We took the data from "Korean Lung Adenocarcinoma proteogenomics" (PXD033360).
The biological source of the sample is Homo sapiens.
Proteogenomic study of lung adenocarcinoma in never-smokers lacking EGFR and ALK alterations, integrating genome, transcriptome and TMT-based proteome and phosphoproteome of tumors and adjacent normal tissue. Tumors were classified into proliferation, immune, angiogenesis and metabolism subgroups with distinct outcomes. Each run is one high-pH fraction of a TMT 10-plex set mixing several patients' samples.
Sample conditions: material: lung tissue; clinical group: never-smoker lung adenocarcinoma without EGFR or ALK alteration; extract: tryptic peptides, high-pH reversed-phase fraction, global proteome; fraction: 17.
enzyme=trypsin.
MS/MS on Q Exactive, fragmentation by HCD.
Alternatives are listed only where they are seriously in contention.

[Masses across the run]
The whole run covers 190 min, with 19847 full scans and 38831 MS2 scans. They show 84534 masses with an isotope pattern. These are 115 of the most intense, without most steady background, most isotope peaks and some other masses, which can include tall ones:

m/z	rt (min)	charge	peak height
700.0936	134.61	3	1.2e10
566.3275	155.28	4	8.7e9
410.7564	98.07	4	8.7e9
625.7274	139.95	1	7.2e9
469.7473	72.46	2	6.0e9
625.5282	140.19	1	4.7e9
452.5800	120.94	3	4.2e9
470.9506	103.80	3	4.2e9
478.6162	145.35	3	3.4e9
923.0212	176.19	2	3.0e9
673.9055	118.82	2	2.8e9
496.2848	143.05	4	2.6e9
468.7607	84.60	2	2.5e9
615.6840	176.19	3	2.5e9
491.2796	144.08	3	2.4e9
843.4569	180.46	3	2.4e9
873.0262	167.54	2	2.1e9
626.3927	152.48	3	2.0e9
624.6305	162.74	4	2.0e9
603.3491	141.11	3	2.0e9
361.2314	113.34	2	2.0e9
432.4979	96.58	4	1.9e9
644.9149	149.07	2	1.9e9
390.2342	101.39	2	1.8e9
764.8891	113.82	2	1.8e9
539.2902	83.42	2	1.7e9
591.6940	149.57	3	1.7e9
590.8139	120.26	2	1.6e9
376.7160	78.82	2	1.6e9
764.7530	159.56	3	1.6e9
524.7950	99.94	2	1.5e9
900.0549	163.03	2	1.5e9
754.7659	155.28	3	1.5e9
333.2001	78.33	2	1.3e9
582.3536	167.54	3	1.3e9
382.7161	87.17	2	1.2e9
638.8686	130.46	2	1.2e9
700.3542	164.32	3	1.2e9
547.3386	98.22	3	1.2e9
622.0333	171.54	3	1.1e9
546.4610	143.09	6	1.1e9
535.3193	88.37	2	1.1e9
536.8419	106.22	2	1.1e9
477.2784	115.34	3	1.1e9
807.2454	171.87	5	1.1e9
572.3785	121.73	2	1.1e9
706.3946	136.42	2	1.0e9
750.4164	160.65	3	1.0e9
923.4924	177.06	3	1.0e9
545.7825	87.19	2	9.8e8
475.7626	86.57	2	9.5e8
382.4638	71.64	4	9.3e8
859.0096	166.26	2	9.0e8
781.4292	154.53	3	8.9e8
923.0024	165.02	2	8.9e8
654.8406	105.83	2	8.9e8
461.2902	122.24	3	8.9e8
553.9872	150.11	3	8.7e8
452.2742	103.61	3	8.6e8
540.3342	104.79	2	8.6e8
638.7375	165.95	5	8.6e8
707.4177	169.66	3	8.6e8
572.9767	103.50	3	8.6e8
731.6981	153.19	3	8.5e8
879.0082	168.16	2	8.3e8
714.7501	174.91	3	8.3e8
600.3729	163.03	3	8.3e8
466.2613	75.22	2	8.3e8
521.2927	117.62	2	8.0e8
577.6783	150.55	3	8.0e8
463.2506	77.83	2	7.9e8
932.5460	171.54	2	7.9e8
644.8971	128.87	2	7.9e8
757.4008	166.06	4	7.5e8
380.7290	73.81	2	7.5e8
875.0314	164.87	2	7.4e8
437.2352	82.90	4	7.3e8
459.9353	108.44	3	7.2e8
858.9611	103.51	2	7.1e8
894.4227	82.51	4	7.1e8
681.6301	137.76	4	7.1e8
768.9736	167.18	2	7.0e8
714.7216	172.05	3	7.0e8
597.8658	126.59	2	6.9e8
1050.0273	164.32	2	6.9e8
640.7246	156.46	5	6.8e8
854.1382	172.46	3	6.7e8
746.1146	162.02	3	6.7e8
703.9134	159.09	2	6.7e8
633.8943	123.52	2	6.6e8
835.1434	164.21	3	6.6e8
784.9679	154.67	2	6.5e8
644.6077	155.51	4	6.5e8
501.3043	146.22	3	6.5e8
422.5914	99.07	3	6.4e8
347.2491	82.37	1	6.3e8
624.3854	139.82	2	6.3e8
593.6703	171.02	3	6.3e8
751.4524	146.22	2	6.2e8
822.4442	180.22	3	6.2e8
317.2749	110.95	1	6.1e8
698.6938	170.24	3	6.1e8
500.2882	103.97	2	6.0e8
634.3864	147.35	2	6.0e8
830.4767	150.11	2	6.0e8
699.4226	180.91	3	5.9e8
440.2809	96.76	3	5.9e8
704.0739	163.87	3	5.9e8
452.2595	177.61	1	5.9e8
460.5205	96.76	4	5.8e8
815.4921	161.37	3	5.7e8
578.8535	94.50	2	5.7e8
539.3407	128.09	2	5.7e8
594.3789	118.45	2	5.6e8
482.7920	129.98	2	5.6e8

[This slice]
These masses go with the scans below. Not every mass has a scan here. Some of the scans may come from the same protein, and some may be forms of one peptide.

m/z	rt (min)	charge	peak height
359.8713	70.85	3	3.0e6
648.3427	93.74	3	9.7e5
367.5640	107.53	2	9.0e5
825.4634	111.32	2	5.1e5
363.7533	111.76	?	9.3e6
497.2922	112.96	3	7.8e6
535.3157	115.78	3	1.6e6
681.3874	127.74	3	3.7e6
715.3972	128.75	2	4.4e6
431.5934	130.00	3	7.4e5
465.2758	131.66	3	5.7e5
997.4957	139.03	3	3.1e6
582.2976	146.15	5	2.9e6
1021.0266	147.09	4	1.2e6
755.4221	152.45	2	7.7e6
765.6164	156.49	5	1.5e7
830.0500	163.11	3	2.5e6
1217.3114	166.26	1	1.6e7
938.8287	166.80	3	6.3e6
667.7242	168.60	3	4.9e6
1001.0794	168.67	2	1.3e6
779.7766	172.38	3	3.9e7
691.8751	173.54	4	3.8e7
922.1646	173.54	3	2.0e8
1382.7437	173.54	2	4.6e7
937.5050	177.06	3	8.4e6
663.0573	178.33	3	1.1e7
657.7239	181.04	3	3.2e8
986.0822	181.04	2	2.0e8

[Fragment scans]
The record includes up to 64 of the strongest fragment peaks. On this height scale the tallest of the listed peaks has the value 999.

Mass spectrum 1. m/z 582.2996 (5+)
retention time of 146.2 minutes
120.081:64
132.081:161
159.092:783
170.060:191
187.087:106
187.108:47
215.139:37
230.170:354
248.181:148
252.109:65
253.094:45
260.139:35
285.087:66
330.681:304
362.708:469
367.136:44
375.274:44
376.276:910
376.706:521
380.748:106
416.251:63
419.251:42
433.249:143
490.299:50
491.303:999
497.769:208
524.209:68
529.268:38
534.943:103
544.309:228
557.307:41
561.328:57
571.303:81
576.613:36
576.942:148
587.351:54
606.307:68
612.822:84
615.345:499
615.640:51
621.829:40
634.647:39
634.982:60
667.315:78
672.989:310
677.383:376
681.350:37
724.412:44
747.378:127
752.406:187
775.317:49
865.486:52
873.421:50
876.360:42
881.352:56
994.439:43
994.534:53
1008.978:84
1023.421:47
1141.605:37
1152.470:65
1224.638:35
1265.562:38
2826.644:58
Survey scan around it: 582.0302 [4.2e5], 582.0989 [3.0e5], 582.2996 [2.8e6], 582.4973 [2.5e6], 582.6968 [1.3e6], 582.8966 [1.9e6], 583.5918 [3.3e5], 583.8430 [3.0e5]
Explained peaks:
- y1 +K(+229.16), 376.276
- y2 +D, 491.303
- y3 +W, 677.383
- b1 +(+229.16)-W, 416.251
- b2 +Q, 544.309
- b3 +A, 615.345
- b4 +H, 752.406
- b4 2+, 376.706
- b5 +L, 865.486
- b5 2+, 433.249
- b6 +E, 994.534
- b6 2+, 497.769
- b7 +F, 1141.605
- b7 2+, 571.303
- b8 2+ +T, 621.829
- b10 2+ +HN, 747.378
- b12 2+ +HD, 873.421
- b13 3+ +V, 615.640
- b14 3+ +G, 634.647
- b15 2+ +D, 1008.978
- b15 3+, 672.989
- y3-NH3 2+, 330.681
- b8-H2O, 1224.638
- b8-H2O 2+, 612.822
- b9-H2O 2+, 681.350
- a3, 587.351
- a4, 724.412
- int LT, 215.139
- int HN, 252.109
- int HD, 253.094
- int NHD, 367.136
- imm F, 120.081
- imm W, 159.092
- intact tag, 230.170
- b14 3+ 13C, 634.982
Assignment: (+229.16)-WQAHLEFTHNHDVGDLTWDK(+229.16), probability 99%
Source protein: Small G protein signaling modulator 3 (SGSM3, Q96HU1)

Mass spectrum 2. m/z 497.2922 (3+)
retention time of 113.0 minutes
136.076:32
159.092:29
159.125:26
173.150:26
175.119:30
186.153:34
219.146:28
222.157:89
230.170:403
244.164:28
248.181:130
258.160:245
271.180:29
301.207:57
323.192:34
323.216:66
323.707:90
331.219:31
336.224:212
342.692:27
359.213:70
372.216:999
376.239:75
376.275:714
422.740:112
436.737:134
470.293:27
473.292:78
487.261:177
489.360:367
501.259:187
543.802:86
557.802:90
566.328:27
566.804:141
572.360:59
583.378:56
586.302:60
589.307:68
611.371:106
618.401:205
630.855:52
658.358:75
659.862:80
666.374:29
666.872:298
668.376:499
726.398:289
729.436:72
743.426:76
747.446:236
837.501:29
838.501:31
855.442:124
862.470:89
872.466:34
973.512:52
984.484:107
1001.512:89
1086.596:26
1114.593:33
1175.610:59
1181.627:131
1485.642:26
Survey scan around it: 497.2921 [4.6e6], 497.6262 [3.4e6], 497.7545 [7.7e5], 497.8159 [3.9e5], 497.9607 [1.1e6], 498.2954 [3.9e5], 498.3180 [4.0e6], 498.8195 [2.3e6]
Explained peaks:
- y1 +K(+229.16), 376.275
- y2 +L, 489.360
- y3 +E, 618.401
- y4 +E, 747.446
- y5 +D, 862.470
- y7 2+ +RL, 566.328
- b1 +(+229.16)-E, 359.213
- b2 2+ +R, 258.160
- b4 +LD, 743.426
- b4 2+, 372.216
- b5 +E, 872.466
- b5 2+, 436.737
- b6 +E, 1001.512
- b6 2+, 501.259
- b7 +L, 1114.593
- b7 2+, 557.802
- y4-H2O, 729.436
- b3-NH3, 611.371
- b4-NH3, 726.398
- b5-NH3, 855.442
- b6-NH3, 984.484
- a1, 331.219
- a6, 973.512
- a7, 1086.596
- intact tag, 230.170
Assignment: (+229.16)-ERLDEELK(+229.16), probability 99%
Source protein: Isoform 3 of Coronin-7 (CORO7, P57737-3) (or a close relative)

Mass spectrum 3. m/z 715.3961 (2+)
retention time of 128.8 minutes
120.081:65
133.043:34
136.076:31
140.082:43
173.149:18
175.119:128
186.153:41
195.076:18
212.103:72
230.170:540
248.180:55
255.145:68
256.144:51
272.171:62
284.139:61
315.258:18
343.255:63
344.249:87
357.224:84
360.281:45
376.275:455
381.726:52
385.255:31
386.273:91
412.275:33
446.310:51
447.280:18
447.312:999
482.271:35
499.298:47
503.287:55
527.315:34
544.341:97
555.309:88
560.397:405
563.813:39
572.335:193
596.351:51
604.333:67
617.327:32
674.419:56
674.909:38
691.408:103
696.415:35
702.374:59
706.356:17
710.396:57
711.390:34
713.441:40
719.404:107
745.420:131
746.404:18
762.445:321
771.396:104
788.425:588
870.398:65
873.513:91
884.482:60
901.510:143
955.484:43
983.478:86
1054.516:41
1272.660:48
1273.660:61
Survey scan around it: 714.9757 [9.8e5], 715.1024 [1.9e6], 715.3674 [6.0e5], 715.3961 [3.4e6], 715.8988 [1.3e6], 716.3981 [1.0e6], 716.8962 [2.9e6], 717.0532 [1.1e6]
Explained peaks:
- y1 +K(+229.16), 376.275
- y2 +A, 447.312
- y3 +I, 560.397
- y4 +C(+47.98), 711.390
- b1 +(+229.16)-R, 386.273
- b3 +GE, 572.335
- b4 +F, 719.404
- b5 +C(+47.98), 870.398
- b6 +I, 983.478
- b7 +A, 1054.516
- b3-NH3, 555.309
- b4-NH3, 702.374
- a3, 544.341
- a4, 691.408
- a6, 955.484
- imm F, 120.081
- intact tag, 230.170
Assignment: (+229.16)-RGEFC(+47.98)IAK(+229.16), probability 90%
Source protein: Staphylococcal nuclease domain-containing protein 1 (SND1, Q7KZF4)

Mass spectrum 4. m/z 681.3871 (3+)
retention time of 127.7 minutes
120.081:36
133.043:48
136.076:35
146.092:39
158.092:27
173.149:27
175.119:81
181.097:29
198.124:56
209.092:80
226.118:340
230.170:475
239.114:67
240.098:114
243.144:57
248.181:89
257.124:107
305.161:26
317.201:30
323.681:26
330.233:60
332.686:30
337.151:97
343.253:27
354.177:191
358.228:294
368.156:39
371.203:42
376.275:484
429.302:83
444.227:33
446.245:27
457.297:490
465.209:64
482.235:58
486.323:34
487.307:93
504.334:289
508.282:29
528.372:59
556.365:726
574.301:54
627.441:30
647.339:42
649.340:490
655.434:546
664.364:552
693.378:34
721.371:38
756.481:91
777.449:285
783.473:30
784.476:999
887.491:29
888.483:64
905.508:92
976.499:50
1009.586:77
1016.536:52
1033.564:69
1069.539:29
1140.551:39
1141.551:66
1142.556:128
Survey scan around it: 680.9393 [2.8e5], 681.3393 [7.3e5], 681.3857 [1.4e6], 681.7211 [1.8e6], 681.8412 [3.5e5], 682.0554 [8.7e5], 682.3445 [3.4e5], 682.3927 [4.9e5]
Explained peaks:
- y1 +K(+229.16), 376.275
- y2 +Q, 504.334
- y3 +C(+57.02), 664.364
- y3 2+, 332.686
- y4 +L, 777.449
- y5 +Q, 905.508
- y6 +Q, 1033.564
- b1 +(+229.16)-Q, 358.228
- b2 +V, 457.297
- b3 +V, 556.365
- b4 +V, 655.434
- b5 +E, 784.476
- b7 +PQ, 1009.586
- y2-H2O, 486.323
- y2-NH3, 487.307
- y3-NH3, 647.339
- y5-NH3, 888.483
- y6-NH3, 1016.536
- a1, 330.233
- a2, 429.302
- a3, 528.372
- a4, 627.441
- a5, 756.481
- int PQ-CO, 198.124
- int PQ, 226.118
- int QQ, 257.124
- int PQQ, 354.177
- int PQQQ, 482.235
- imm C(cam), 133.043
- intact tag, 230.170
Assignment: (+229.16)-QVVVEPQQQLC(+57.02)QK(+229.16), probability 99%
Source protein: Aryl hydrocarbon receptor (AHR, P35869)

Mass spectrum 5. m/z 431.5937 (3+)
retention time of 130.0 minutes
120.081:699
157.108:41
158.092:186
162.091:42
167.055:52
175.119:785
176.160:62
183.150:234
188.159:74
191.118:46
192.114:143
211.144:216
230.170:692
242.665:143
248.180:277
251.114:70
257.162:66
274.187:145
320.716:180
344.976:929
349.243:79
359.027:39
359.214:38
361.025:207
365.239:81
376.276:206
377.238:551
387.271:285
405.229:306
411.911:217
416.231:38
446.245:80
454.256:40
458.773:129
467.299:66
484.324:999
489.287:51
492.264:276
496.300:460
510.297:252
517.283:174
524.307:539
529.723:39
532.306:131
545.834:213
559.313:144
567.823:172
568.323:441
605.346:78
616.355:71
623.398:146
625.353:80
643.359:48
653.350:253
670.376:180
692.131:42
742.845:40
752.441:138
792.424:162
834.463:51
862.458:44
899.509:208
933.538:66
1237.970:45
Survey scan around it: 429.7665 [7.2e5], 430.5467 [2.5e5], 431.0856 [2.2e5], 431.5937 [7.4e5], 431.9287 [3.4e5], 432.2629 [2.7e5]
Explained peaks:
- y1 +R, 175.119
- y2 +V, 274.187
- y3 +L, 387.271
- y4 +P, 484.324
- y4 2+, 242.665
- y5 2+ +R, 320.716
- y7 2+ +FE, 458.773
- b1 +(+229.16)-F, 377.238
- b2 +F, 524.307
- b3 +E, 653.350
- b4 2+ +R, 405.229
- b6 2+ +PL, 510.297
- y1-H2O, 157.108
- y1-NH3, 158.092
- y2-NH3, 257.162
- y4-NH3, 467.299
- y5-NH3, 623.398
- y6-NH3, 752.441
- y7-NH3, 899.509
- b4-NH3, 792.424
- a1, 349.243
- a3, 625.353
- int PL-CO, 183.150
- int PL, 211.144
- imm F, 120.081
- intact tag, 230.170
Assignment: (+229.16)-FFERPLVR, probability 99%
Source protein: Aldo-keto reductase family 1 member B10 (AKR1B10, O60218) (or a close relative)

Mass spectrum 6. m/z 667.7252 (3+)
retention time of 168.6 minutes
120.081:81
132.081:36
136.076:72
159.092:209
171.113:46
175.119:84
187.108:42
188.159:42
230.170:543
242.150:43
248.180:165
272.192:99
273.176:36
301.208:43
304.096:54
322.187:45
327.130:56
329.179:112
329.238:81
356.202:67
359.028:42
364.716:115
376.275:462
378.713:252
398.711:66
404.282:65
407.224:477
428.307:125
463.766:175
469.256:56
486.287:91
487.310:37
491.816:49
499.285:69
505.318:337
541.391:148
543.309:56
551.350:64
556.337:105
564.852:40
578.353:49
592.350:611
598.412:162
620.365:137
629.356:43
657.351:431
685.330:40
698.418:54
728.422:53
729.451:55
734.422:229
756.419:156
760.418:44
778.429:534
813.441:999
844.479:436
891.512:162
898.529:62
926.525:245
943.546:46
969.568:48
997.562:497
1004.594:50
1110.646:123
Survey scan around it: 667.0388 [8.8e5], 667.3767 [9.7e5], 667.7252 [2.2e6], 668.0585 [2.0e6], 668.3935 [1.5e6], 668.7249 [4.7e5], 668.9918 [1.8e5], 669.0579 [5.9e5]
Explained peaks:
- y1 +K(+229.16), 376.275
- y2 +E, 505.318
- y3 +S, 592.350
- y4 +W, 778.429
- y5 +L, 891.512
- y6 +L, 1004.594
- b1 +(+229.16)-A, 301.208
- b3 +GQ, 486.287
- b4 +G, 543.309
- b5 +N, 657.351
- b6 +V, 756.419
- b7 +G, 813.441
- b8 +L, 926.525
- b9 +A, 997.562
- b10 +L, 1110.646
- y2-H2O, 487.310
- y4-H2O, 760.418
- b3-NH3, 469.256
- a5, 629.356
- a6, 728.422
- a8, 898.529
- a9, 969.568
- int GL, 171.113
- int GLA, 242.150
- imm W, 159.092
- intact tag, 230.170
Assignment: (+229.16)-AGQGNVGLALLWSEK(+229.16), probability 99%
Source protein: Iron-sulfur cluster assembly factor IBA57, mitochondrial (IBA57, Q5T440)

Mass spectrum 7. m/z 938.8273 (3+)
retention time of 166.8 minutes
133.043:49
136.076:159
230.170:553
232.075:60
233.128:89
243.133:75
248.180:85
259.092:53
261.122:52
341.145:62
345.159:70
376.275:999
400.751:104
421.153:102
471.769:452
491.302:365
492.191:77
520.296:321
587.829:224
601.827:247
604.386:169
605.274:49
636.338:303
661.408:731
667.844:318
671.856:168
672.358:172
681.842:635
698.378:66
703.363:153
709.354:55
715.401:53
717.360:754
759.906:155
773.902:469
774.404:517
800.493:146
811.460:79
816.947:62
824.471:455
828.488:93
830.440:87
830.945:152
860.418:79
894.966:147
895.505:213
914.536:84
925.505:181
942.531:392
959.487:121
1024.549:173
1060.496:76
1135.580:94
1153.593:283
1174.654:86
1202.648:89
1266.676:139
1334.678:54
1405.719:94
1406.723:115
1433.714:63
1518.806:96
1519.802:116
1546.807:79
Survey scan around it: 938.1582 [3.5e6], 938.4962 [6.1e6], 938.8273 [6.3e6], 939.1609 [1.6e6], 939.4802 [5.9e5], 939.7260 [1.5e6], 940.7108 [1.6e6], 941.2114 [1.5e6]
Explained peaks:
- y1 +K(+229.16), 376.275
- y2 +D, 491.302
- y3 +L, 604.386
- y4 +G, 661.408
- y5 +Y, 824.471
- y6 +A, 895.505
- y7 +E, 1024.549
- y8 +E, 1153.593
- y9 +I, 1266.676
- b5, 715.401
- b6 +I, 828.488
- b7 +N, 942.531
- b7 2+, 471.769
- b8 2+ +P, 520.296
- b9 +Y, 1202.648
- b9 2+, 601.827
- b10 2+ +C(+57.02), 681.842
- b11 +A, 1433.714
- b11 2+, 717.360
- b12 +L, 1546.807
- b12 2+, 773.902
- b13 2+ +I, 830.440
- b14 2+ +E, 894.966
- b15 2+ +E, 959.487
- y8-H2O, 1135.580
- b5-NH3, 698.378
- b6-NH3, 811.460
- b7-NH3, 925.505
- a6, 800.493
- a7, 914.536
- a9, 1174.654
- a11, 1405.719
- a12, 1518.806
- int C(+57.02)A, 232.075
- int PY-CO, 233.128
- int IE, 243.133
- int EE, 259.092
- int PY, 261.122
- int C(+57.02)AL, 345.159
- int PYC(+57.02), 421.153
- int PYC(+57.02)A, 492.191
- int PYC(+57.02)AL, 605.274
- imm C(cam), 133.043
- imm Y, 136.076
- intact tag, 230.170
- b12 2+ 13C, 774.404
- b13 2+ 13C, 830.945
- a11 13C, 1406.723
- a12 13C, 1519.802
Assignment: (+229.16)-RNGTGINPYC(+57.02)ALIEEAYGLDK(+229.16) at M+2, probability 99%
Source protein: Importin subunit alpha-5 (KPNA1, P52294)

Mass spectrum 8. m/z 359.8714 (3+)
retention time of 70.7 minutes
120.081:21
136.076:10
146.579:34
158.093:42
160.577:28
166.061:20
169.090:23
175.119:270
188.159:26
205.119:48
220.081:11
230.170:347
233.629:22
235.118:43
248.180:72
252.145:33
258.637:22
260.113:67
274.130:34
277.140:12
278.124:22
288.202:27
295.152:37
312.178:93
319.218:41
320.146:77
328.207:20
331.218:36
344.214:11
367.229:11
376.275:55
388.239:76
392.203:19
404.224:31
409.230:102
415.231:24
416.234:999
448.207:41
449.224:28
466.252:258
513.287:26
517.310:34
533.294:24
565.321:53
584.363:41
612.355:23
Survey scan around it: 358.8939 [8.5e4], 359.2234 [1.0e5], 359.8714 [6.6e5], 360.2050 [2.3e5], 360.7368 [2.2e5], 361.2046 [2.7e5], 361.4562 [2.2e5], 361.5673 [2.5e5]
Explained peaks:
- y1 +R, 175.119
- y2 +H, 312.178
- y3 +P, 409.230
- y3 2+, 205.119
- y4 +G, 466.252
- y4 2+, 233.629
- y5 +V, 565.321
- b2 +(+229.16)-EG, 416.234
- b3 +P, 513.287
- b4 +V, 612.355
- y1-NH3, 158.093
- y2-NH3, 295.152
- y3-NH3, 392.203
- y4-NH3, 449.224
- a1, 331.218
- a2, 388.239
- a4, 584.363
- int PH, 235.118
- intact tag, 230.170
Assignment: (+229.16)-EGPVGPHR, probability 99%
Source protein: Zinc finger protein 687 (ZNF687, Q8N1G0)

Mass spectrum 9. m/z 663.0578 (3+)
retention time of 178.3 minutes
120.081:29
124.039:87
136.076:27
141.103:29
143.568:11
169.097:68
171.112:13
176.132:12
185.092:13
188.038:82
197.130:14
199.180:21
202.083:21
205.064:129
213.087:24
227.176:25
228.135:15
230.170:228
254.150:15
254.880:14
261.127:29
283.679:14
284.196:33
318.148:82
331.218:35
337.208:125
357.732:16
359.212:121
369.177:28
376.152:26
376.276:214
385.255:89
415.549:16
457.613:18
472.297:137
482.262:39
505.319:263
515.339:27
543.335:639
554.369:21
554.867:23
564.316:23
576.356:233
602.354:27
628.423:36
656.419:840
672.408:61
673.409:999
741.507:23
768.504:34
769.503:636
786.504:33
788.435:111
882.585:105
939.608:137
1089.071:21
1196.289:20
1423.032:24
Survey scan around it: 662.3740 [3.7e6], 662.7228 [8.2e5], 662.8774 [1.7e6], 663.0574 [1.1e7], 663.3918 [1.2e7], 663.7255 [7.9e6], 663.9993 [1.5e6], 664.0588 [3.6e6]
Explained peaks:
- y1 +K(+229.16), 376.276
- y2 +E, 505.319
- y3 +A, 576.356
- y4 +P, 673.409
- y4 2+, 337.208
- y5 +D, 788.435
- b1 +(+229.16)-E, 359.212
- b2 +L, 472.297
- b3 +A, 543.335
- b4 +I, 656.419
- b5 +L, 769.503
- b6 +L, 882.585
- b7 +G, 939.608
- a1, 331.218
- a3, 515.339
- a4, 628.423
- a5, 741.507
- int PA-CO, 141.103
- int PA, 169.097
- int LG, 171.112
- int DP-CO, 185.092
- int IL-CO, 199.180
- int GM(+15.99), 205.064
- int DP, 213.087
- int IL, 227.176
- int M(+15.99)L, 261.127
- int LLG, 284.196
- int LGM(+15.99), 318.148
- int M(+15.99)LD, 376.152
- intact tag, 230.170
Assignment: (+229.16)-ELAILLGM(+15.99)LDPAEK(+229.16), probability 99%
Source protein: Peroxiredoxin-6 (PRDX6, P30041)

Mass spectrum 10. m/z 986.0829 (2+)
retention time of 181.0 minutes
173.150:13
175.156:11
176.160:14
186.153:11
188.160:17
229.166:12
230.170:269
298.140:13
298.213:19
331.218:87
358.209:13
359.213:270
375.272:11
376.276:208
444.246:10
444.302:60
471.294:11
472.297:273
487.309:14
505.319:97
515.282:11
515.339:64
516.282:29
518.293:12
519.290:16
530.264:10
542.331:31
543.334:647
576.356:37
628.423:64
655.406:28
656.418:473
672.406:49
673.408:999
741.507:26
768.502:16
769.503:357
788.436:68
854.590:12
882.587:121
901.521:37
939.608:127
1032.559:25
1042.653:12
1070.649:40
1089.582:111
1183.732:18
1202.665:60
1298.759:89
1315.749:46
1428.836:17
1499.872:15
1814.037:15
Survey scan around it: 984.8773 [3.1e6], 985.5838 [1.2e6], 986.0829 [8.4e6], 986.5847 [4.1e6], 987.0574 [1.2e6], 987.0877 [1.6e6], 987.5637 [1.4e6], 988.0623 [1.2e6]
Relative to scan 9, the neutral mass is about 16.00 Da lighter. Shared peaks include that scan's b5, b6, b7, y1, y2, y3, y4 and y5.
Explained peaks:
- y1 +K(+229.16), 376.276
- y2 +E, 505.319
- y3 +A, 576.356
- y4 +P, 673.408
- y5 +D, 788.436
- y6 +L, 901.521
- y7 +M, 1032.559
- y8 +G, 1089.582
- y9 +L, 1202.665
- y10 +L, 1315.749
- y11 +I, 1428.836
- y12 +A, 1499.872
- b1 +(+229.16)-E, 359.213
- b2 +L, 472.297
- b3 +A, 543.334
- b4 +I, 656.418
- b5 +L, 769.503
- b6 +L, 882.587
- b7 +G, 939.608
- b8 +M, 1070.649
- b9 +L, 1183.732
- b10 +D, 1298.759
- y2-H2O, 487.309
- a1, 331.218
- a2, 444.302
- a3, 515.339
- a4, 628.423
- a5, 741.507
- a6, 854.590
- a8, 1042.653
- int PAE, 298.140
- int LAI, 298.213
- intact tag, 230.170
Assignment: (+229.16)-ELAILLGMLDPAEK(+229.16), probability 99%
Source protein: Peroxiredoxin-6 (PRDX6, P30041)

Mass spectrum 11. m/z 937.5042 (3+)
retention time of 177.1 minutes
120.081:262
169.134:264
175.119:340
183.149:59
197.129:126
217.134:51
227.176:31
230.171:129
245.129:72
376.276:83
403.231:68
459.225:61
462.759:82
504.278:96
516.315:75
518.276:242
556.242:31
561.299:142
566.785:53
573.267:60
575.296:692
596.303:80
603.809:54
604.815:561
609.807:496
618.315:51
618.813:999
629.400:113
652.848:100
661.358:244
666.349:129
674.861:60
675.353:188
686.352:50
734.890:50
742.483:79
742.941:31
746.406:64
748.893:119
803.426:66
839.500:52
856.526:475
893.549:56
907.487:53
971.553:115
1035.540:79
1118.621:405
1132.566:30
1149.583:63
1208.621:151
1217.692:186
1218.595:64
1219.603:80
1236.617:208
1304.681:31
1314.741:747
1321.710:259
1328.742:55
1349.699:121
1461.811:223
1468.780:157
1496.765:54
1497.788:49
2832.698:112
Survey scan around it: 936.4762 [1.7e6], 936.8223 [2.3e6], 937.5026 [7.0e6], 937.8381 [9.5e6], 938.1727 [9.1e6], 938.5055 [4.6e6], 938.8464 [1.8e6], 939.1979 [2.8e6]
Explained peaks:
- y1 +R, 175.119
- y3 +LD, 403.231
- y4 +L, 516.315
- y5 +L, 629.400
- y6 +L, 742.483
- y7 +N, 856.526
- y8 +D, 971.553
- y9 +F, 1118.621
- y10 +V, 1217.692
- y11 +P, 1314.741
- y12 +F, 1461.811
- b6, 907.487
- b7 +Q, 1035.540
- b7 2+, 518.276
- b8 +N, 1149.583
- b8 2+, 575.296
- b9 +S, 1236.617
- b9 2+, 618.813
- b10 +I, 1349.699
- b10 2+, 675.353
- b11 +F, 1496.765
- b11 2+, 748.893
- y7-NH3, 839.500
- b4-NH3, 746.406
- b5-NH3, 803.426
- b8-NH3, 1132.566
- b8-NH3 2+, 566.785
- b9-H2O 2+, 609.807
- b10-H2O 2+, 666.349
- a9, 1208.621
- a10, 1321.710
- a11, 1468.780
- int PV-CO, 169.134
- int PV, 197.129
- int FP-CO, 217.134
- int LL, 227.176
- int FP, 245.129
- int PVFD, 459.225
- int PVFDN, 573.267
- int PVFDNL, 686.352
- imm F, 120.081
- intact tag, 230.171
Assignment: (+229.16)-REFTGSQNSIFPVFDNLLLLDR, probability 99%
Source protein: Vacuolar protein sorting-associated protein 33A (VPS33A, Q96AX1)

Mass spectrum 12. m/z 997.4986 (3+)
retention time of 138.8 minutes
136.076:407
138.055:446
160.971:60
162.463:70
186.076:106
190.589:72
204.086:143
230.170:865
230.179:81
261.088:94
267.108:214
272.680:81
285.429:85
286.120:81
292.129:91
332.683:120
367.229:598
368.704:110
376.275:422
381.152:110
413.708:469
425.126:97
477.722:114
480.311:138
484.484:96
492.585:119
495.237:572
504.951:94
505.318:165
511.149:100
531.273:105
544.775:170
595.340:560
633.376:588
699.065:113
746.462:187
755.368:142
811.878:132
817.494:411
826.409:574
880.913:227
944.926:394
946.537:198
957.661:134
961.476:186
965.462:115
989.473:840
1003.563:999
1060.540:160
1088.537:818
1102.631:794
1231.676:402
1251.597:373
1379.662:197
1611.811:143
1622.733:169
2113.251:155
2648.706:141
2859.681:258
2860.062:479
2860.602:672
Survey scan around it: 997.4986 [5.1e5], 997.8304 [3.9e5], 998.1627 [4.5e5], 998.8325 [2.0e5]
Explained peaks:
- y1 +K(+229.16), 376.275
- y2 +E, 505.318
- y3 +Q, 633.376
- y4 +I, 746.462
- y5 +A, 817.494
- y6 +E, 946.537
- y7 +G, 1003.563
- y8 +V, 1102.631
- y9 +E, 1231.676
- y12 +NEH, 1611.811
- b1 +(+229.16)-H, 367.229
- b2 +I, 480.311
- b3 +D, 595.340
- b4 +C(+57.02), 755.368
- b5 +A, 826.409
- b5 2+, 413.708
- b6 +Y, 989.473
- b6 2+, 495.237
- b7 +V, 1088.537
- b7 2+, 544.775
- b8 +Y, 1251.597
- b9 +Q, 1379.662
- b11 +NE, 1622.733
- b11 2+, 811.878
- b13 2+ +HE, 944.926
- a6, 961.476
- a7, 1060.540
- int EH, 267.108
- int YQ, 292.129
- int NEH, 381.152
- imm Y, 136.076
- intact tag, 230.170
Assignment: (+229.16)-HIDC(+57.02)AYVYQNEHEVGEAIQEK(+229.16), probability 99%
Source protein: Aldo-keto reductase family 1 member B10 (AKR1B10, O60218)

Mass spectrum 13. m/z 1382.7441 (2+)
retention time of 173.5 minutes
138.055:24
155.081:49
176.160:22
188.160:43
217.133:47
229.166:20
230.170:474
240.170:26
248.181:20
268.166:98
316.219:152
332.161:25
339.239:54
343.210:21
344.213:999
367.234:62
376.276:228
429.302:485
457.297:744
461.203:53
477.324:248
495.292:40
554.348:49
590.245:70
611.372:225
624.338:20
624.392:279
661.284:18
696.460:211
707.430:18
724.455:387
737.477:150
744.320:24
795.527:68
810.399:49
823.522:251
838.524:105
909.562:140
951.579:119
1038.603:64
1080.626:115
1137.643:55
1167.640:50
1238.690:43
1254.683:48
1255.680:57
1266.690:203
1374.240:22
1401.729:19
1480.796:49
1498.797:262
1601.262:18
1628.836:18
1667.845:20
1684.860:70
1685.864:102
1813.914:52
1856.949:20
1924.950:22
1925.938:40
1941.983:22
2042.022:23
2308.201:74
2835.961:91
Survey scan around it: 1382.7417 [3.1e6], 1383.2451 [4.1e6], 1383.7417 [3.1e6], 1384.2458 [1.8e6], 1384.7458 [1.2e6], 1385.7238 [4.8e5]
Explained peaks:
- y1 +K(+229.16), 376.276
- y2 +T, 477.324
- y3 +F, 624.392
- y4 +L, 737.477
- y5 +T, 838.524
- y6 +A, 909.562
- y7 +E, 1038.603
- y8 +E, 1167.640
- y9 +S, 1254.683
- y11 +PF, 1498.797
- y13 +GE, 1684.860
- y14 +E, 1813.914
- y19, 2308.201
- b1 +(+229.16)-N, 344.213
- b2 +L, 457.297
- b3 +P, 554.348
- b4 +G, 611.372
- b5 +L, 724.455
- b6 +V, 823.522
- b7 +Q, 951.579
- b8 +E, 1080.626
- b9 +G, 1137.643
- b10 +E, 1266.690
- y11-H2O, 1480.796
- y13-NH3, 1667.845
- y15-NH3, 1924.950
- b5-NH3, 707.430
- a1, 316.219
- a2, 429.302
- a5, 696.460
- a6, 795.527
- a10, 1238.690
- prec-NH3 2+, 1374.240
- int PG, 155.081
- int LPG, 268.166
- int PFS, 332.161
- int PGLV, 367.234
- int EPFS, 461.203
- int PGLVQ, 495.292
- int PFSEE, 590.245
- int PGLVQE, 624.338
- int PFSEEA, 661.284
- intact tag, 230.170
- y9 13C, 1255.680
- y13 13C, 1685.864
- y15-NH3 13C, 1925.938
Assignment: (+229.16)-NLPGLVQEGEPFSEEATLFTK(+229.16), probability 99%
Source protein: Staphylococcal nuclease domain-containing protein 1 (SND1, Q7KZF4)

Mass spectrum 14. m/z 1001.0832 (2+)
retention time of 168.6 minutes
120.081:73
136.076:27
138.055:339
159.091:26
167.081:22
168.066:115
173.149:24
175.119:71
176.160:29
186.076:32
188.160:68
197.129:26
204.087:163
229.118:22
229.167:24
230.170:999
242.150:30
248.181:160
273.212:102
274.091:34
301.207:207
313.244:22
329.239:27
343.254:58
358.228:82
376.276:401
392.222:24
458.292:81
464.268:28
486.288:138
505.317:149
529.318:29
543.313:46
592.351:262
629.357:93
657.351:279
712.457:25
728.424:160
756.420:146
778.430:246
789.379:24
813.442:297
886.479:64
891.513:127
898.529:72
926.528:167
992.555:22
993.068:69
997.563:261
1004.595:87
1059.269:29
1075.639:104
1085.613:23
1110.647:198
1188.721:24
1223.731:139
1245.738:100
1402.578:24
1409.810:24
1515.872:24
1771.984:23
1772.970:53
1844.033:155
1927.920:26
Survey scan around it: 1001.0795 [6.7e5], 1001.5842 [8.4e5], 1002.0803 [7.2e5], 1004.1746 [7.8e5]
Same neutral mass as scan 6, in a different charge state and at about the same time. Recurring here: that scan's b9, b10, y1, y2, y3, y4, y5 and y6.
Explained peaks:
- y1 +K(+229.16), 376.276
- y2 +E, 505.317
- y3 +S, 592.351
- y4 +W, 778.430
- y5 +L, 891.513
- y6 +L, 1004.595
- y7 +A, 1075.639
- y8 +L, 1188.721
- y9 +G, 1245.738
- y12 +GNV, 1515.872
- b1 +(+229.16)-A, 301.207
- b2 +G, 358.228
- b3 +Q, 486.288
- b4 +G, 543.313
- b5 +N, 657.351
- b6 +V, 756.420
- b7 +G, 813.442
- b8 +L, 926.528
- b9 +A, 997.563
- b10 +L, 1110.647
- b11 +L, 1223.731
- b12 +W, 1409.810
- y7-H2O 2+, 529.318
- a1, 273.212
- a3, 458.292
- a5, 629.357
- a6, 728.424
- a8, 898.529
- int GLA, 242.150
- imm W, 159.091
- intact tag, 230.170
Assignment: (+229.16)-AGQGNVGLALLWSEK(+229.16), probability 99%
Source protein: Iron-sulfur cluster assembly factor IBA57, mitochondrial (IBA57, Q5T440)

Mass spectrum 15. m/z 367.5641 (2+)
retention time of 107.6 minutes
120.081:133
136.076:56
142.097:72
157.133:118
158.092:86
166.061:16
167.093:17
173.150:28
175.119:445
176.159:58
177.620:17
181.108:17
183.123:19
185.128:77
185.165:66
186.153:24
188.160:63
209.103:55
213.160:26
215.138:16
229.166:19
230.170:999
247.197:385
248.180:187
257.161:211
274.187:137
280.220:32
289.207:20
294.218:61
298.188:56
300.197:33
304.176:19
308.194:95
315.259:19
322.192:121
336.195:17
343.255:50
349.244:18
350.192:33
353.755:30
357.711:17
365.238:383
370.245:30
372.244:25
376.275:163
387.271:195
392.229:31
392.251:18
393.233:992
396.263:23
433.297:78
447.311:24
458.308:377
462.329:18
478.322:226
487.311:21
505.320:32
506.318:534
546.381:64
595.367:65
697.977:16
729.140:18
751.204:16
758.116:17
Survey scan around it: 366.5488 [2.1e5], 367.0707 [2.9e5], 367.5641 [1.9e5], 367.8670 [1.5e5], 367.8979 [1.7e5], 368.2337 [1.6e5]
Explained peaks: none
Assignment: unidentified

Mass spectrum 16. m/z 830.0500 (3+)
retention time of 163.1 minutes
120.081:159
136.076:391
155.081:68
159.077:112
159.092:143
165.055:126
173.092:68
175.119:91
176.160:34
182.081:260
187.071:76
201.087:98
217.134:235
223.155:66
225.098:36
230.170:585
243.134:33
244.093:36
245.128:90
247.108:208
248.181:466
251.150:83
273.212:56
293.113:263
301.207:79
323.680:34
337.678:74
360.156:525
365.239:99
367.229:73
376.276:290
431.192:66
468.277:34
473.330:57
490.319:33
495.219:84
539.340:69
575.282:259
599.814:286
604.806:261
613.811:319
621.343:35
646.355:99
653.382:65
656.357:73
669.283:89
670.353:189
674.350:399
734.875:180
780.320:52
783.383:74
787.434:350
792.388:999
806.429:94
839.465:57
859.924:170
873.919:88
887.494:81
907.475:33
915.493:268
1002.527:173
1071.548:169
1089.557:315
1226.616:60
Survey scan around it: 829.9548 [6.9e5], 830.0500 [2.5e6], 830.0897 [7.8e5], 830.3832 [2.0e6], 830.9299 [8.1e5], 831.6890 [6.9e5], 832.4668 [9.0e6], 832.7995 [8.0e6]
Explained peaks:
- y1 +Y, 182.081
- b1 +(+229.16)-A, 301.207
- b3 +C(+57.02)N, 575.282
- b4 +V, 674.350
- b5 +L, 787.434
- b6 +Q, 915.493
- b7 +S, 1002.527
- b8 +S, 1089.557
- b9 +H, 1226.616
- b9 2+, 613.811
- b10 2+ +L, 670.353
- b11 2+ +E, 734.875
- b12 2+ +D, 792.388
- b13 2+ +Y, 873.919
- y2-H2O, 293.113
- b8-H2O, 1071.548
- b9-H2O 2+, 604.806
- b12-H2O 2+, 783.383
- a1, 273.212
- a4, 646.355
- a6, 887.494
- int N(+0.98)A-CO, 159.077
- int AE-CO, 173.092
- int N(+0.98)A, 187.071
- int AE, 201.087
- int PF-CO, 217.134
- int HL-CO, 223.155
- int SH, 225.098
- int LE, 243.134
- int PF, 245.128
- int HL, 251.150
- int PFN(+0.98), 360.156
- int PFN(+0.98)A, 431.192
- int HLED, 495.219
- imm F, 120.081
- imm Y, 136.076
- intact tag, 230.170
Assignment: (+229.16)-AC(+57.02)NVLQSSHLEDYPFN(+0.98)AEY at M+1, probability 85%
Source protein: Aldo-keto reductase family 1 member B10 (AKR1B10, O60218)

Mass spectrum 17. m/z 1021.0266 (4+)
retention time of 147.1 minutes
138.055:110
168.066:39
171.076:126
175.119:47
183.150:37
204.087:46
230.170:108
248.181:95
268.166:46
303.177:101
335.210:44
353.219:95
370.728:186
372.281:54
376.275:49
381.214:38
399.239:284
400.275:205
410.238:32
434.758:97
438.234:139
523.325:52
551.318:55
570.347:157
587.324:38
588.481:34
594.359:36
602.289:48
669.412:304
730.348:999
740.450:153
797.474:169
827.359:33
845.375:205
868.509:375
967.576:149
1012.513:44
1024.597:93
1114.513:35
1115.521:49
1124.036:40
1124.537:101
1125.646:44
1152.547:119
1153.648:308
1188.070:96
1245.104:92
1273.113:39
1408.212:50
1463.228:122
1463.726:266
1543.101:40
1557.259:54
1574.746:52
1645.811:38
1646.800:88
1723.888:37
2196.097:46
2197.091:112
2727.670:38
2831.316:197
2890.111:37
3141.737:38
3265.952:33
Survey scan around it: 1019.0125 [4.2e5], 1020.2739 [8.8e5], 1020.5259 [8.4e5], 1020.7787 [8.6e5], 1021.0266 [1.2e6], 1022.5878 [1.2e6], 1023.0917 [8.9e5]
Explained peaks: none
Assignment: not identified

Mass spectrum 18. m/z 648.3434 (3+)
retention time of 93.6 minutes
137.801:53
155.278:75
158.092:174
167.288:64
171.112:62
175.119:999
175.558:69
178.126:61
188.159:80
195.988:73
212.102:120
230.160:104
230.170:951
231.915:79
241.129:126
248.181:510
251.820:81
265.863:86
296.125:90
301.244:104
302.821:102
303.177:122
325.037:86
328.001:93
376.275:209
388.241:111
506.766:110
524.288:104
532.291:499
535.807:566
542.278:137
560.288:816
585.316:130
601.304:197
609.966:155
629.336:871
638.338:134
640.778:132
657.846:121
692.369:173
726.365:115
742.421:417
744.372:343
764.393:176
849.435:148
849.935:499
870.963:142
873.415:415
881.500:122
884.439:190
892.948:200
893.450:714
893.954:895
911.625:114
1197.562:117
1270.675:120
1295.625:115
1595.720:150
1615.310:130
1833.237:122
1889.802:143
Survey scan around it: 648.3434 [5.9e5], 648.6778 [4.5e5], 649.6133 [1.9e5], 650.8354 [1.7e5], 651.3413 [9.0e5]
Explained peaks:
- y1 +R, 175.119
- y3 +GA, 303.177
- y6 +PTQ, 629.336
- y7 +L, 742.421
- y10 2+ +ATR, 535.807
- y13 2+ +PSE, 692.369
- y15 2+ +GS, 764.393
- b4, 560.288
- b6 +PS, 744.372
- b7 +E, 873.415
- b10 2+ +ATR, 601.304
- b11 2+ +L, 657.846
- b15 2+, 849.435
- y1-NH3, 158.092
- y8-NH3, 881.500
- b4-H2O, 542.278
- b6-H2O, 726.365
- a2, 388.241
- a4, 532.291
- intact tag, 230.170
Assignment: (+229.16)-GEGSPSEATRLPTQGAR, probability 99%
Source protein: Uncharacterized protein C6orf132 (C6orf132, Q5T0Z8)

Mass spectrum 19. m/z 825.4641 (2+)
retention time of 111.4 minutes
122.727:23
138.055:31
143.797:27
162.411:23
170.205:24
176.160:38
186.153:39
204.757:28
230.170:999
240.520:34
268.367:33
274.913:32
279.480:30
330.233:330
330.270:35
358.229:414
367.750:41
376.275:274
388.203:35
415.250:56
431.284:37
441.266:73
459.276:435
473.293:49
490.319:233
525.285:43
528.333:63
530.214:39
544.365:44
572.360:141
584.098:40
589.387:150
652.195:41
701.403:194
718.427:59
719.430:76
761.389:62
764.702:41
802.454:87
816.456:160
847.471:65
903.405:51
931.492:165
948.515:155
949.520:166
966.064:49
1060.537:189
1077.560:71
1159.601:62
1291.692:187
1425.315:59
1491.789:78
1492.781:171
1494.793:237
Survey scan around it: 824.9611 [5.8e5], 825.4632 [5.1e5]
Explained peaks:
- y1 +K(+229.16), 376.275
- y2 +N, 490.319
- y3 +V, 589.387
- y4 +E, 718.427
- y5 +E, 847.471
- y6 +T, 948.515
- y7 +E, 1077.560
- y9 +TI, 1291.692
- b1 +(+229.16)-Q, 358.229
- b2 +T, 459.276
- b3 +I, 572.360
- b4 +E, 701.403
- b5 +T, 802.454
- b6 +E, 931.492
- b7 +E, 1060.537
- b8 +V, 1159.601
- y2-NH3, 473.293
- b2-H2O, 441.266
- a1, 330.233
- a2, 431.284
- a3, 544.365
- intact tag, 230.170
- y4 13C, 719.430
- y6 13C, 949.520
Assignment: (+229.16)-QTIETEEVNK(+229.16) at M+1, probability 99%
Source protein: Rho GTPase-activating protein 4 (ARHGAP4, P98171)

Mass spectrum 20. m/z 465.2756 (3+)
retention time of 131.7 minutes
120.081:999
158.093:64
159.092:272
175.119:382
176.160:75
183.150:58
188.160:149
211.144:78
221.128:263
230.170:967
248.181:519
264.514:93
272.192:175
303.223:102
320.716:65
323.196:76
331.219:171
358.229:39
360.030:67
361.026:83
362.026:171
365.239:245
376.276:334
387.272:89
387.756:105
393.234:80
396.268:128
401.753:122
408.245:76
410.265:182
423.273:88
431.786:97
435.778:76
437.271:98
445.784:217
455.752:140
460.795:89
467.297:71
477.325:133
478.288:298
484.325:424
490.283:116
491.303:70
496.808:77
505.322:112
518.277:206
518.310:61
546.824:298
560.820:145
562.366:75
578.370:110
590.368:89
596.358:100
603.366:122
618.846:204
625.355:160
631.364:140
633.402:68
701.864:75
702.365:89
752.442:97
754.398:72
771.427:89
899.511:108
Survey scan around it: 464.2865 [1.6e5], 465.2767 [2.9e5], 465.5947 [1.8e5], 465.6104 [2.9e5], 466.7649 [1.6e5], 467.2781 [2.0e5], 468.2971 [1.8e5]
Relative to scan 5, this peptide measures about 101.05 Da heavier. The peaks in common include scan 5's y1, y3, y4 and y5 2+. Moved by the same mass, divided by the ion's charge: that scan's b1 to 478.288 (b2 here), b2 to 625.355 (b3 here), b3 to 754.398 (b4 here), b4 2+ to 455.752 (b5 2+ here), b6 2+ to 560.820 (b7 2+ here).
Explained peaks:
- y1 +R, 175.119
- y3 +LV, 387.272
- y4 +P, 484.325
- y5 2+ +R, 320.716
- b1 +(+229.16)-T, 331.219
- b2 +F, 478.288
- b3 +F, 625.355
- b4 +E, 754.398
- b5 2+ +R, 455.752
- b7 2+ +PL, 560.820
- y1-NH3, 158.093
- y4-NH3, 467.297
- y6-NH3, 752.442
- y7-NH3, 899.511
- a1, 303.223
- imm F, 120.081
- intact tag, 230.170
Assignment: (+229.16)-TFFERPLVR, probability 99%
Source protein: Aldo-keto reductase family 1 member B10 (AKR1B10, O60218) (or a close relative)

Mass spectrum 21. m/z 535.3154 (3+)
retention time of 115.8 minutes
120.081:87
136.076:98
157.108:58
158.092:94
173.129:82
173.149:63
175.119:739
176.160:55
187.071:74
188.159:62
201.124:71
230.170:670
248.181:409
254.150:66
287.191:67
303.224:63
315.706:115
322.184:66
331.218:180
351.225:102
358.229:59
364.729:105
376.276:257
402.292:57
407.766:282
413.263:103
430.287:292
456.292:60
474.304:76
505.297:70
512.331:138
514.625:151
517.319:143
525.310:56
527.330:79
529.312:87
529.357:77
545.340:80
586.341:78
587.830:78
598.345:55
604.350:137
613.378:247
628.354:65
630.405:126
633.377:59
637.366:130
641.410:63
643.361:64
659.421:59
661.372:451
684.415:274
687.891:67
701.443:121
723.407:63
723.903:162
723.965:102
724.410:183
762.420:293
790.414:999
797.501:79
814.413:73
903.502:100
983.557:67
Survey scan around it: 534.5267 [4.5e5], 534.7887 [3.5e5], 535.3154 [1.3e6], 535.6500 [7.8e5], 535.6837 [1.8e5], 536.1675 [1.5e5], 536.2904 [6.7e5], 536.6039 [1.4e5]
Explained peaks:
- y1 +R, 175.119
- y4 +VVR, 529.357
- y5 +T, 630.405
- y5 2+, 315.706
- y6 +A, 701.443
- y6 2+, 351.225
- y7 2+ +L, 407.766
- y11 2+, 587.830
- y12 2+ +V, 637.366
- b1 +(+229.16)-T, 331.218
- b2 +V, 430.287
- b3 +S, 517.319
- b4 +S, 604.350
- b5 +G, 661.372
- b6 +E, 790.414
- b7 +L, 903.502
- y1-H2O, 157.108
- y1-NH3, 158.092
- y3-NH3, 413.263
- y4-NH3, 512.331
- y5-NH3, 613.378
- y6-NH3, 684.415
- y7-NH3, 797.501
- y9-NH3, 983.557
- y12-H2O 2+, 628.354
- b4-H2O, 586.341
- b5-H2O, 643.361
- a1, 303.224
- a2, 402.292
- a5, 633.377
- a6, 762.420
- prec-H2O 3+, 529.312
- int TV-CO, 173.129
- int GE, 187.071
- int TV, 201.124
- int TVVR, 456.292
- intact tag, 230.170
Assignment: (+229.16)-TVSSGELATVVRR, probability 99%
Source protein: Semaphorin-4C (SEMA4C, Q9C0C4)

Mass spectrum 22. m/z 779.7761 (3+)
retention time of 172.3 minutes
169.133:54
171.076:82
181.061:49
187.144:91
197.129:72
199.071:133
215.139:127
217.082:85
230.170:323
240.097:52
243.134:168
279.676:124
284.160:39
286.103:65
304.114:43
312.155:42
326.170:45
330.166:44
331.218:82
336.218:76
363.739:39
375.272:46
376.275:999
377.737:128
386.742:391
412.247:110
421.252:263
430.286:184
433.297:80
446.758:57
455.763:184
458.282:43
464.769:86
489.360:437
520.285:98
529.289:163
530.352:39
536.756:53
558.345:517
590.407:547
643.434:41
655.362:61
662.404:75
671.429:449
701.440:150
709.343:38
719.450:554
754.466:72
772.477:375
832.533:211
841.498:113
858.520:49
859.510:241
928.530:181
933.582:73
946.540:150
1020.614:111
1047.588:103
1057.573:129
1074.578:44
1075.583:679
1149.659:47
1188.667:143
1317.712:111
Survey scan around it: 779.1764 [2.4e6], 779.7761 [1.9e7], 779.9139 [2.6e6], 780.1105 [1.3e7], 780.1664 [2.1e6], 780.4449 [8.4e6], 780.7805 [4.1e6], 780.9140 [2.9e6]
Explained peaks:
- y1 +K(+229.16), 376.275
- y2 +L, 489.360
- y3 +T, 590.407
- y4 +E, 719.450
- y5 +L, 832.533
- y6 +T, 933.582
- y7 +S, 1020.614
- y8 +E, 1149.659
- b1 +(+229.16)-T, 331.218
- b2 +V, 430.286
- b3 +Q, 558.345
- b4 +L, 671.429
- b5 +T, 772.477
- b6 +S, 859.510
- b7 +S, 946.540
- b8 +E, 1075.583
- b9 +L, 1188.667
- b10 +E, 1317.712
- y4-H2O, 701.440
- b5-H2O, 754.466
- b6-H2O, 841.498
- b7-H2O, 928.530
- b8-H2O, 1057.573
- a3, 530.352
- a4, 643.434
- a8, 1047.588
- int LT-CO, 187.144
- int LT-H2O, 197.129
- int SE-H2O, 199.071
- int LT, 215.139
- int SE, 217.082
- int EL, 243.134
- int SSE-H2O, 286.103
- int SSE, 304.114
- int SEL-H2O, 312.155
- int SEL, 330.166
- intact tag, 230.170
Assignment: (+229.16)-TVQLTSSELESTLETLK(+229.16), probability 99%
Source protein: Leucine-rich PPR motif-containing protein, mitochondrial (LRPPRC, P42704)

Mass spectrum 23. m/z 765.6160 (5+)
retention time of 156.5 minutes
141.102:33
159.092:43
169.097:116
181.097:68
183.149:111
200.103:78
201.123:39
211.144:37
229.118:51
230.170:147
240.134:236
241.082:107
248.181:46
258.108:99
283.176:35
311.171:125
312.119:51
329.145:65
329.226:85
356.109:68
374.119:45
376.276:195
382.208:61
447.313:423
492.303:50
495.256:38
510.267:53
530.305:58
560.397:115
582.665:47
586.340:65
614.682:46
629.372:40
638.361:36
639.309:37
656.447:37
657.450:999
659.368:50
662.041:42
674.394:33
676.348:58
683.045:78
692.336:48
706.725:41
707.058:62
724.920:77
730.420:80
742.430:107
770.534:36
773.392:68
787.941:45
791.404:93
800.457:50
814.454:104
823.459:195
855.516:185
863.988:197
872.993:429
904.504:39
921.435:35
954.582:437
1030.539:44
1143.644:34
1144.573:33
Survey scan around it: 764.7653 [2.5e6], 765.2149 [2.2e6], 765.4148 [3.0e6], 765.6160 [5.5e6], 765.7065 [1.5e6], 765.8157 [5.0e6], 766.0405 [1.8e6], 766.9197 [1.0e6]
Explained peaks:
- y1 +K(+229.16), 376.276
- y2 +A, 447.313
- y3 +I, 560.397
- y4 +P, 657.450
- y4 2+, 329.226
- y5 +I, 770.534
- y8 +EED, 1143.644
- b3 +(+229.16)-IQD, 586.340
- b5 +VG, 742.430
- b6 +L, 855.516
- b7 +V, 954.582
- int PA-CO, 141.102
- int PA, 169.097
- int IP-CO, 183.149
- int AQ, 200.103
- int VE-CO, 201.123
- int IP, 211.144
- int VE, 229.118
- int PAA, 240.134
- int QE, 258.108
- int PAAA, 311.171
- int AQE, 329.145
- int EED-H2O, 356.109
- int EED, 374.119
- int PAAAA, 382.208
- int PAAAAQ, 510.267
- intact tag, 230.170
Assignment: (+229.16)-IQDVGLVPM(+15.99)GGVM(+15.99)SGAVPAAAAQEAVEEDIPIAK(+229.16), probability 90%
Source protein: Large ribosomal subunit protein bL12m (MRPL12, P52815)

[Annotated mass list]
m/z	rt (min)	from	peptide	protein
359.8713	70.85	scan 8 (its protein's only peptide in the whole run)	(+229.16)-EGPVGPHR	ZNF687 (rests on one peptide)
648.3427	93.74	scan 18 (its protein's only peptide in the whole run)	(+229.16)-GEGSPSEATRLPTQGAR	C6orf132 (rests on one peptide)
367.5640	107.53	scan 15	unlabelled	-
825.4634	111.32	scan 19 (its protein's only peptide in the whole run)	(+229.16)-QTIETEEVNK(+229.16) at M+1	ARHGAP4 (rests on one peptide)
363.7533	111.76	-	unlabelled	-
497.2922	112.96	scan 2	(+229.16)-ERLDEELK(+229.16)	CORO7 (or a close relative)
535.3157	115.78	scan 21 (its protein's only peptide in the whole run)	(+229.16)-TVSSGELATVVRR	SEMA4C (rests on one peptide)
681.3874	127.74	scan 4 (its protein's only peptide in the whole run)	(+229.16)-QVVVEPQQQLC(+57.02)QK(+229.16)	AHR (rests on one peptide)
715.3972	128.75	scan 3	(+229.16)-RGEFC(+47.98)IAK(+229.16)	SND1
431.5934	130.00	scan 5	(+229.16)-FFERPLVR	AKR1B10 (or a close relative)
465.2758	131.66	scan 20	(+229.16)-TFFERPLVR	AKR1B10 (or a close relative)
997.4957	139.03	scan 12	(+229.16)-HIDC(+57.02)AYVYQNEHEVGEAIQEK(+229.16)	AKR1B10
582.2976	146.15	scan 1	(+229.16)-WQAHLEFTHNHDVGDLTWDK(+229.16)	SGSM3
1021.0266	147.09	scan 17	unlabelled	-
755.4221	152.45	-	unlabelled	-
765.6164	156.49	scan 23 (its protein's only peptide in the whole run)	(+229.16)-IQDVGLVPM(+15.99)GGVM(+15.99)SGAVPAAAAQEAVEEDIPIAK(+229.16)	MRPL12 (rests on one peptide)
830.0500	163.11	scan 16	(+229.16)-AC(+57.02)NVLQSSHLEDYPFN(+0.98)AEY at M+1	AKR1B10
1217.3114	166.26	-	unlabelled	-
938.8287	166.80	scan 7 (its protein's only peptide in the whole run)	(+229.16)-RNGTGINPYC(+57.02)ALIEEAYGLDK(+229.16) at M+2	KPNA1 (rests on one peptide)
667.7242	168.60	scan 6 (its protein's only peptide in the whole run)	(+229.16)-AGQGNVGLALLWSEK(+229.16)	IBA57 (rests on one peptide)
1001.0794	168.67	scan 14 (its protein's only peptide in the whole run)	(+229.16)-AGQGNVGLALLWSEK(+229.16)	IBA57 (rests on one peptide)
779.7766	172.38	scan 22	(+229.16)-TVQLTSSELESTLETLK(+229.16)	LRPPRC
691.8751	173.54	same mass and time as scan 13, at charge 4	(+229.16)-NLPGLVQEGEPFSEEATLFTK(+229.16)	SND1
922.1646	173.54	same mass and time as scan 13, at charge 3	(+229.16)-NLPGLVQEGEPFSEEATLFTK(+229.16)	SND1
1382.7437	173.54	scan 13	(+229.16)-NLPGLVQEGEPFSEEATLFTK(+229.16)	SND1
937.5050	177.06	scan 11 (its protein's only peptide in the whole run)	(+229.16)-REFTGSQNSIFPVFDNLLLLDR	VPS33A (rests on one peptide)
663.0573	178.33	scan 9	(+229.16)-ELAILLGM(+15.99)LDPAEK(+229.16)	PRDX6
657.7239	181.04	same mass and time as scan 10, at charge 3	(+229.16)-ELAILLGMLDPAEK(+229.16)	PRDX6
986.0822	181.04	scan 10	(+229.16)-ELAILLGMLDPAEK(+229.16)	PRDX6

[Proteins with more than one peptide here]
- Scans 3 and 13: 2 peptides of Staphylococcal nuclease domain-containing protein 1 (SND1, Q7KZF4). These scans cover residues 566-586 and 732-739 of its 910 residues.
- Scans 5, 12, 16 and 20: 4 peptides of Aldo-keto reductase family 1 member B10 (AKR1B10, O60218). These scans cover residues 42-62, 82-90 and 298-316 of its 316 residues. 2 of the peptides could also come from a close relative.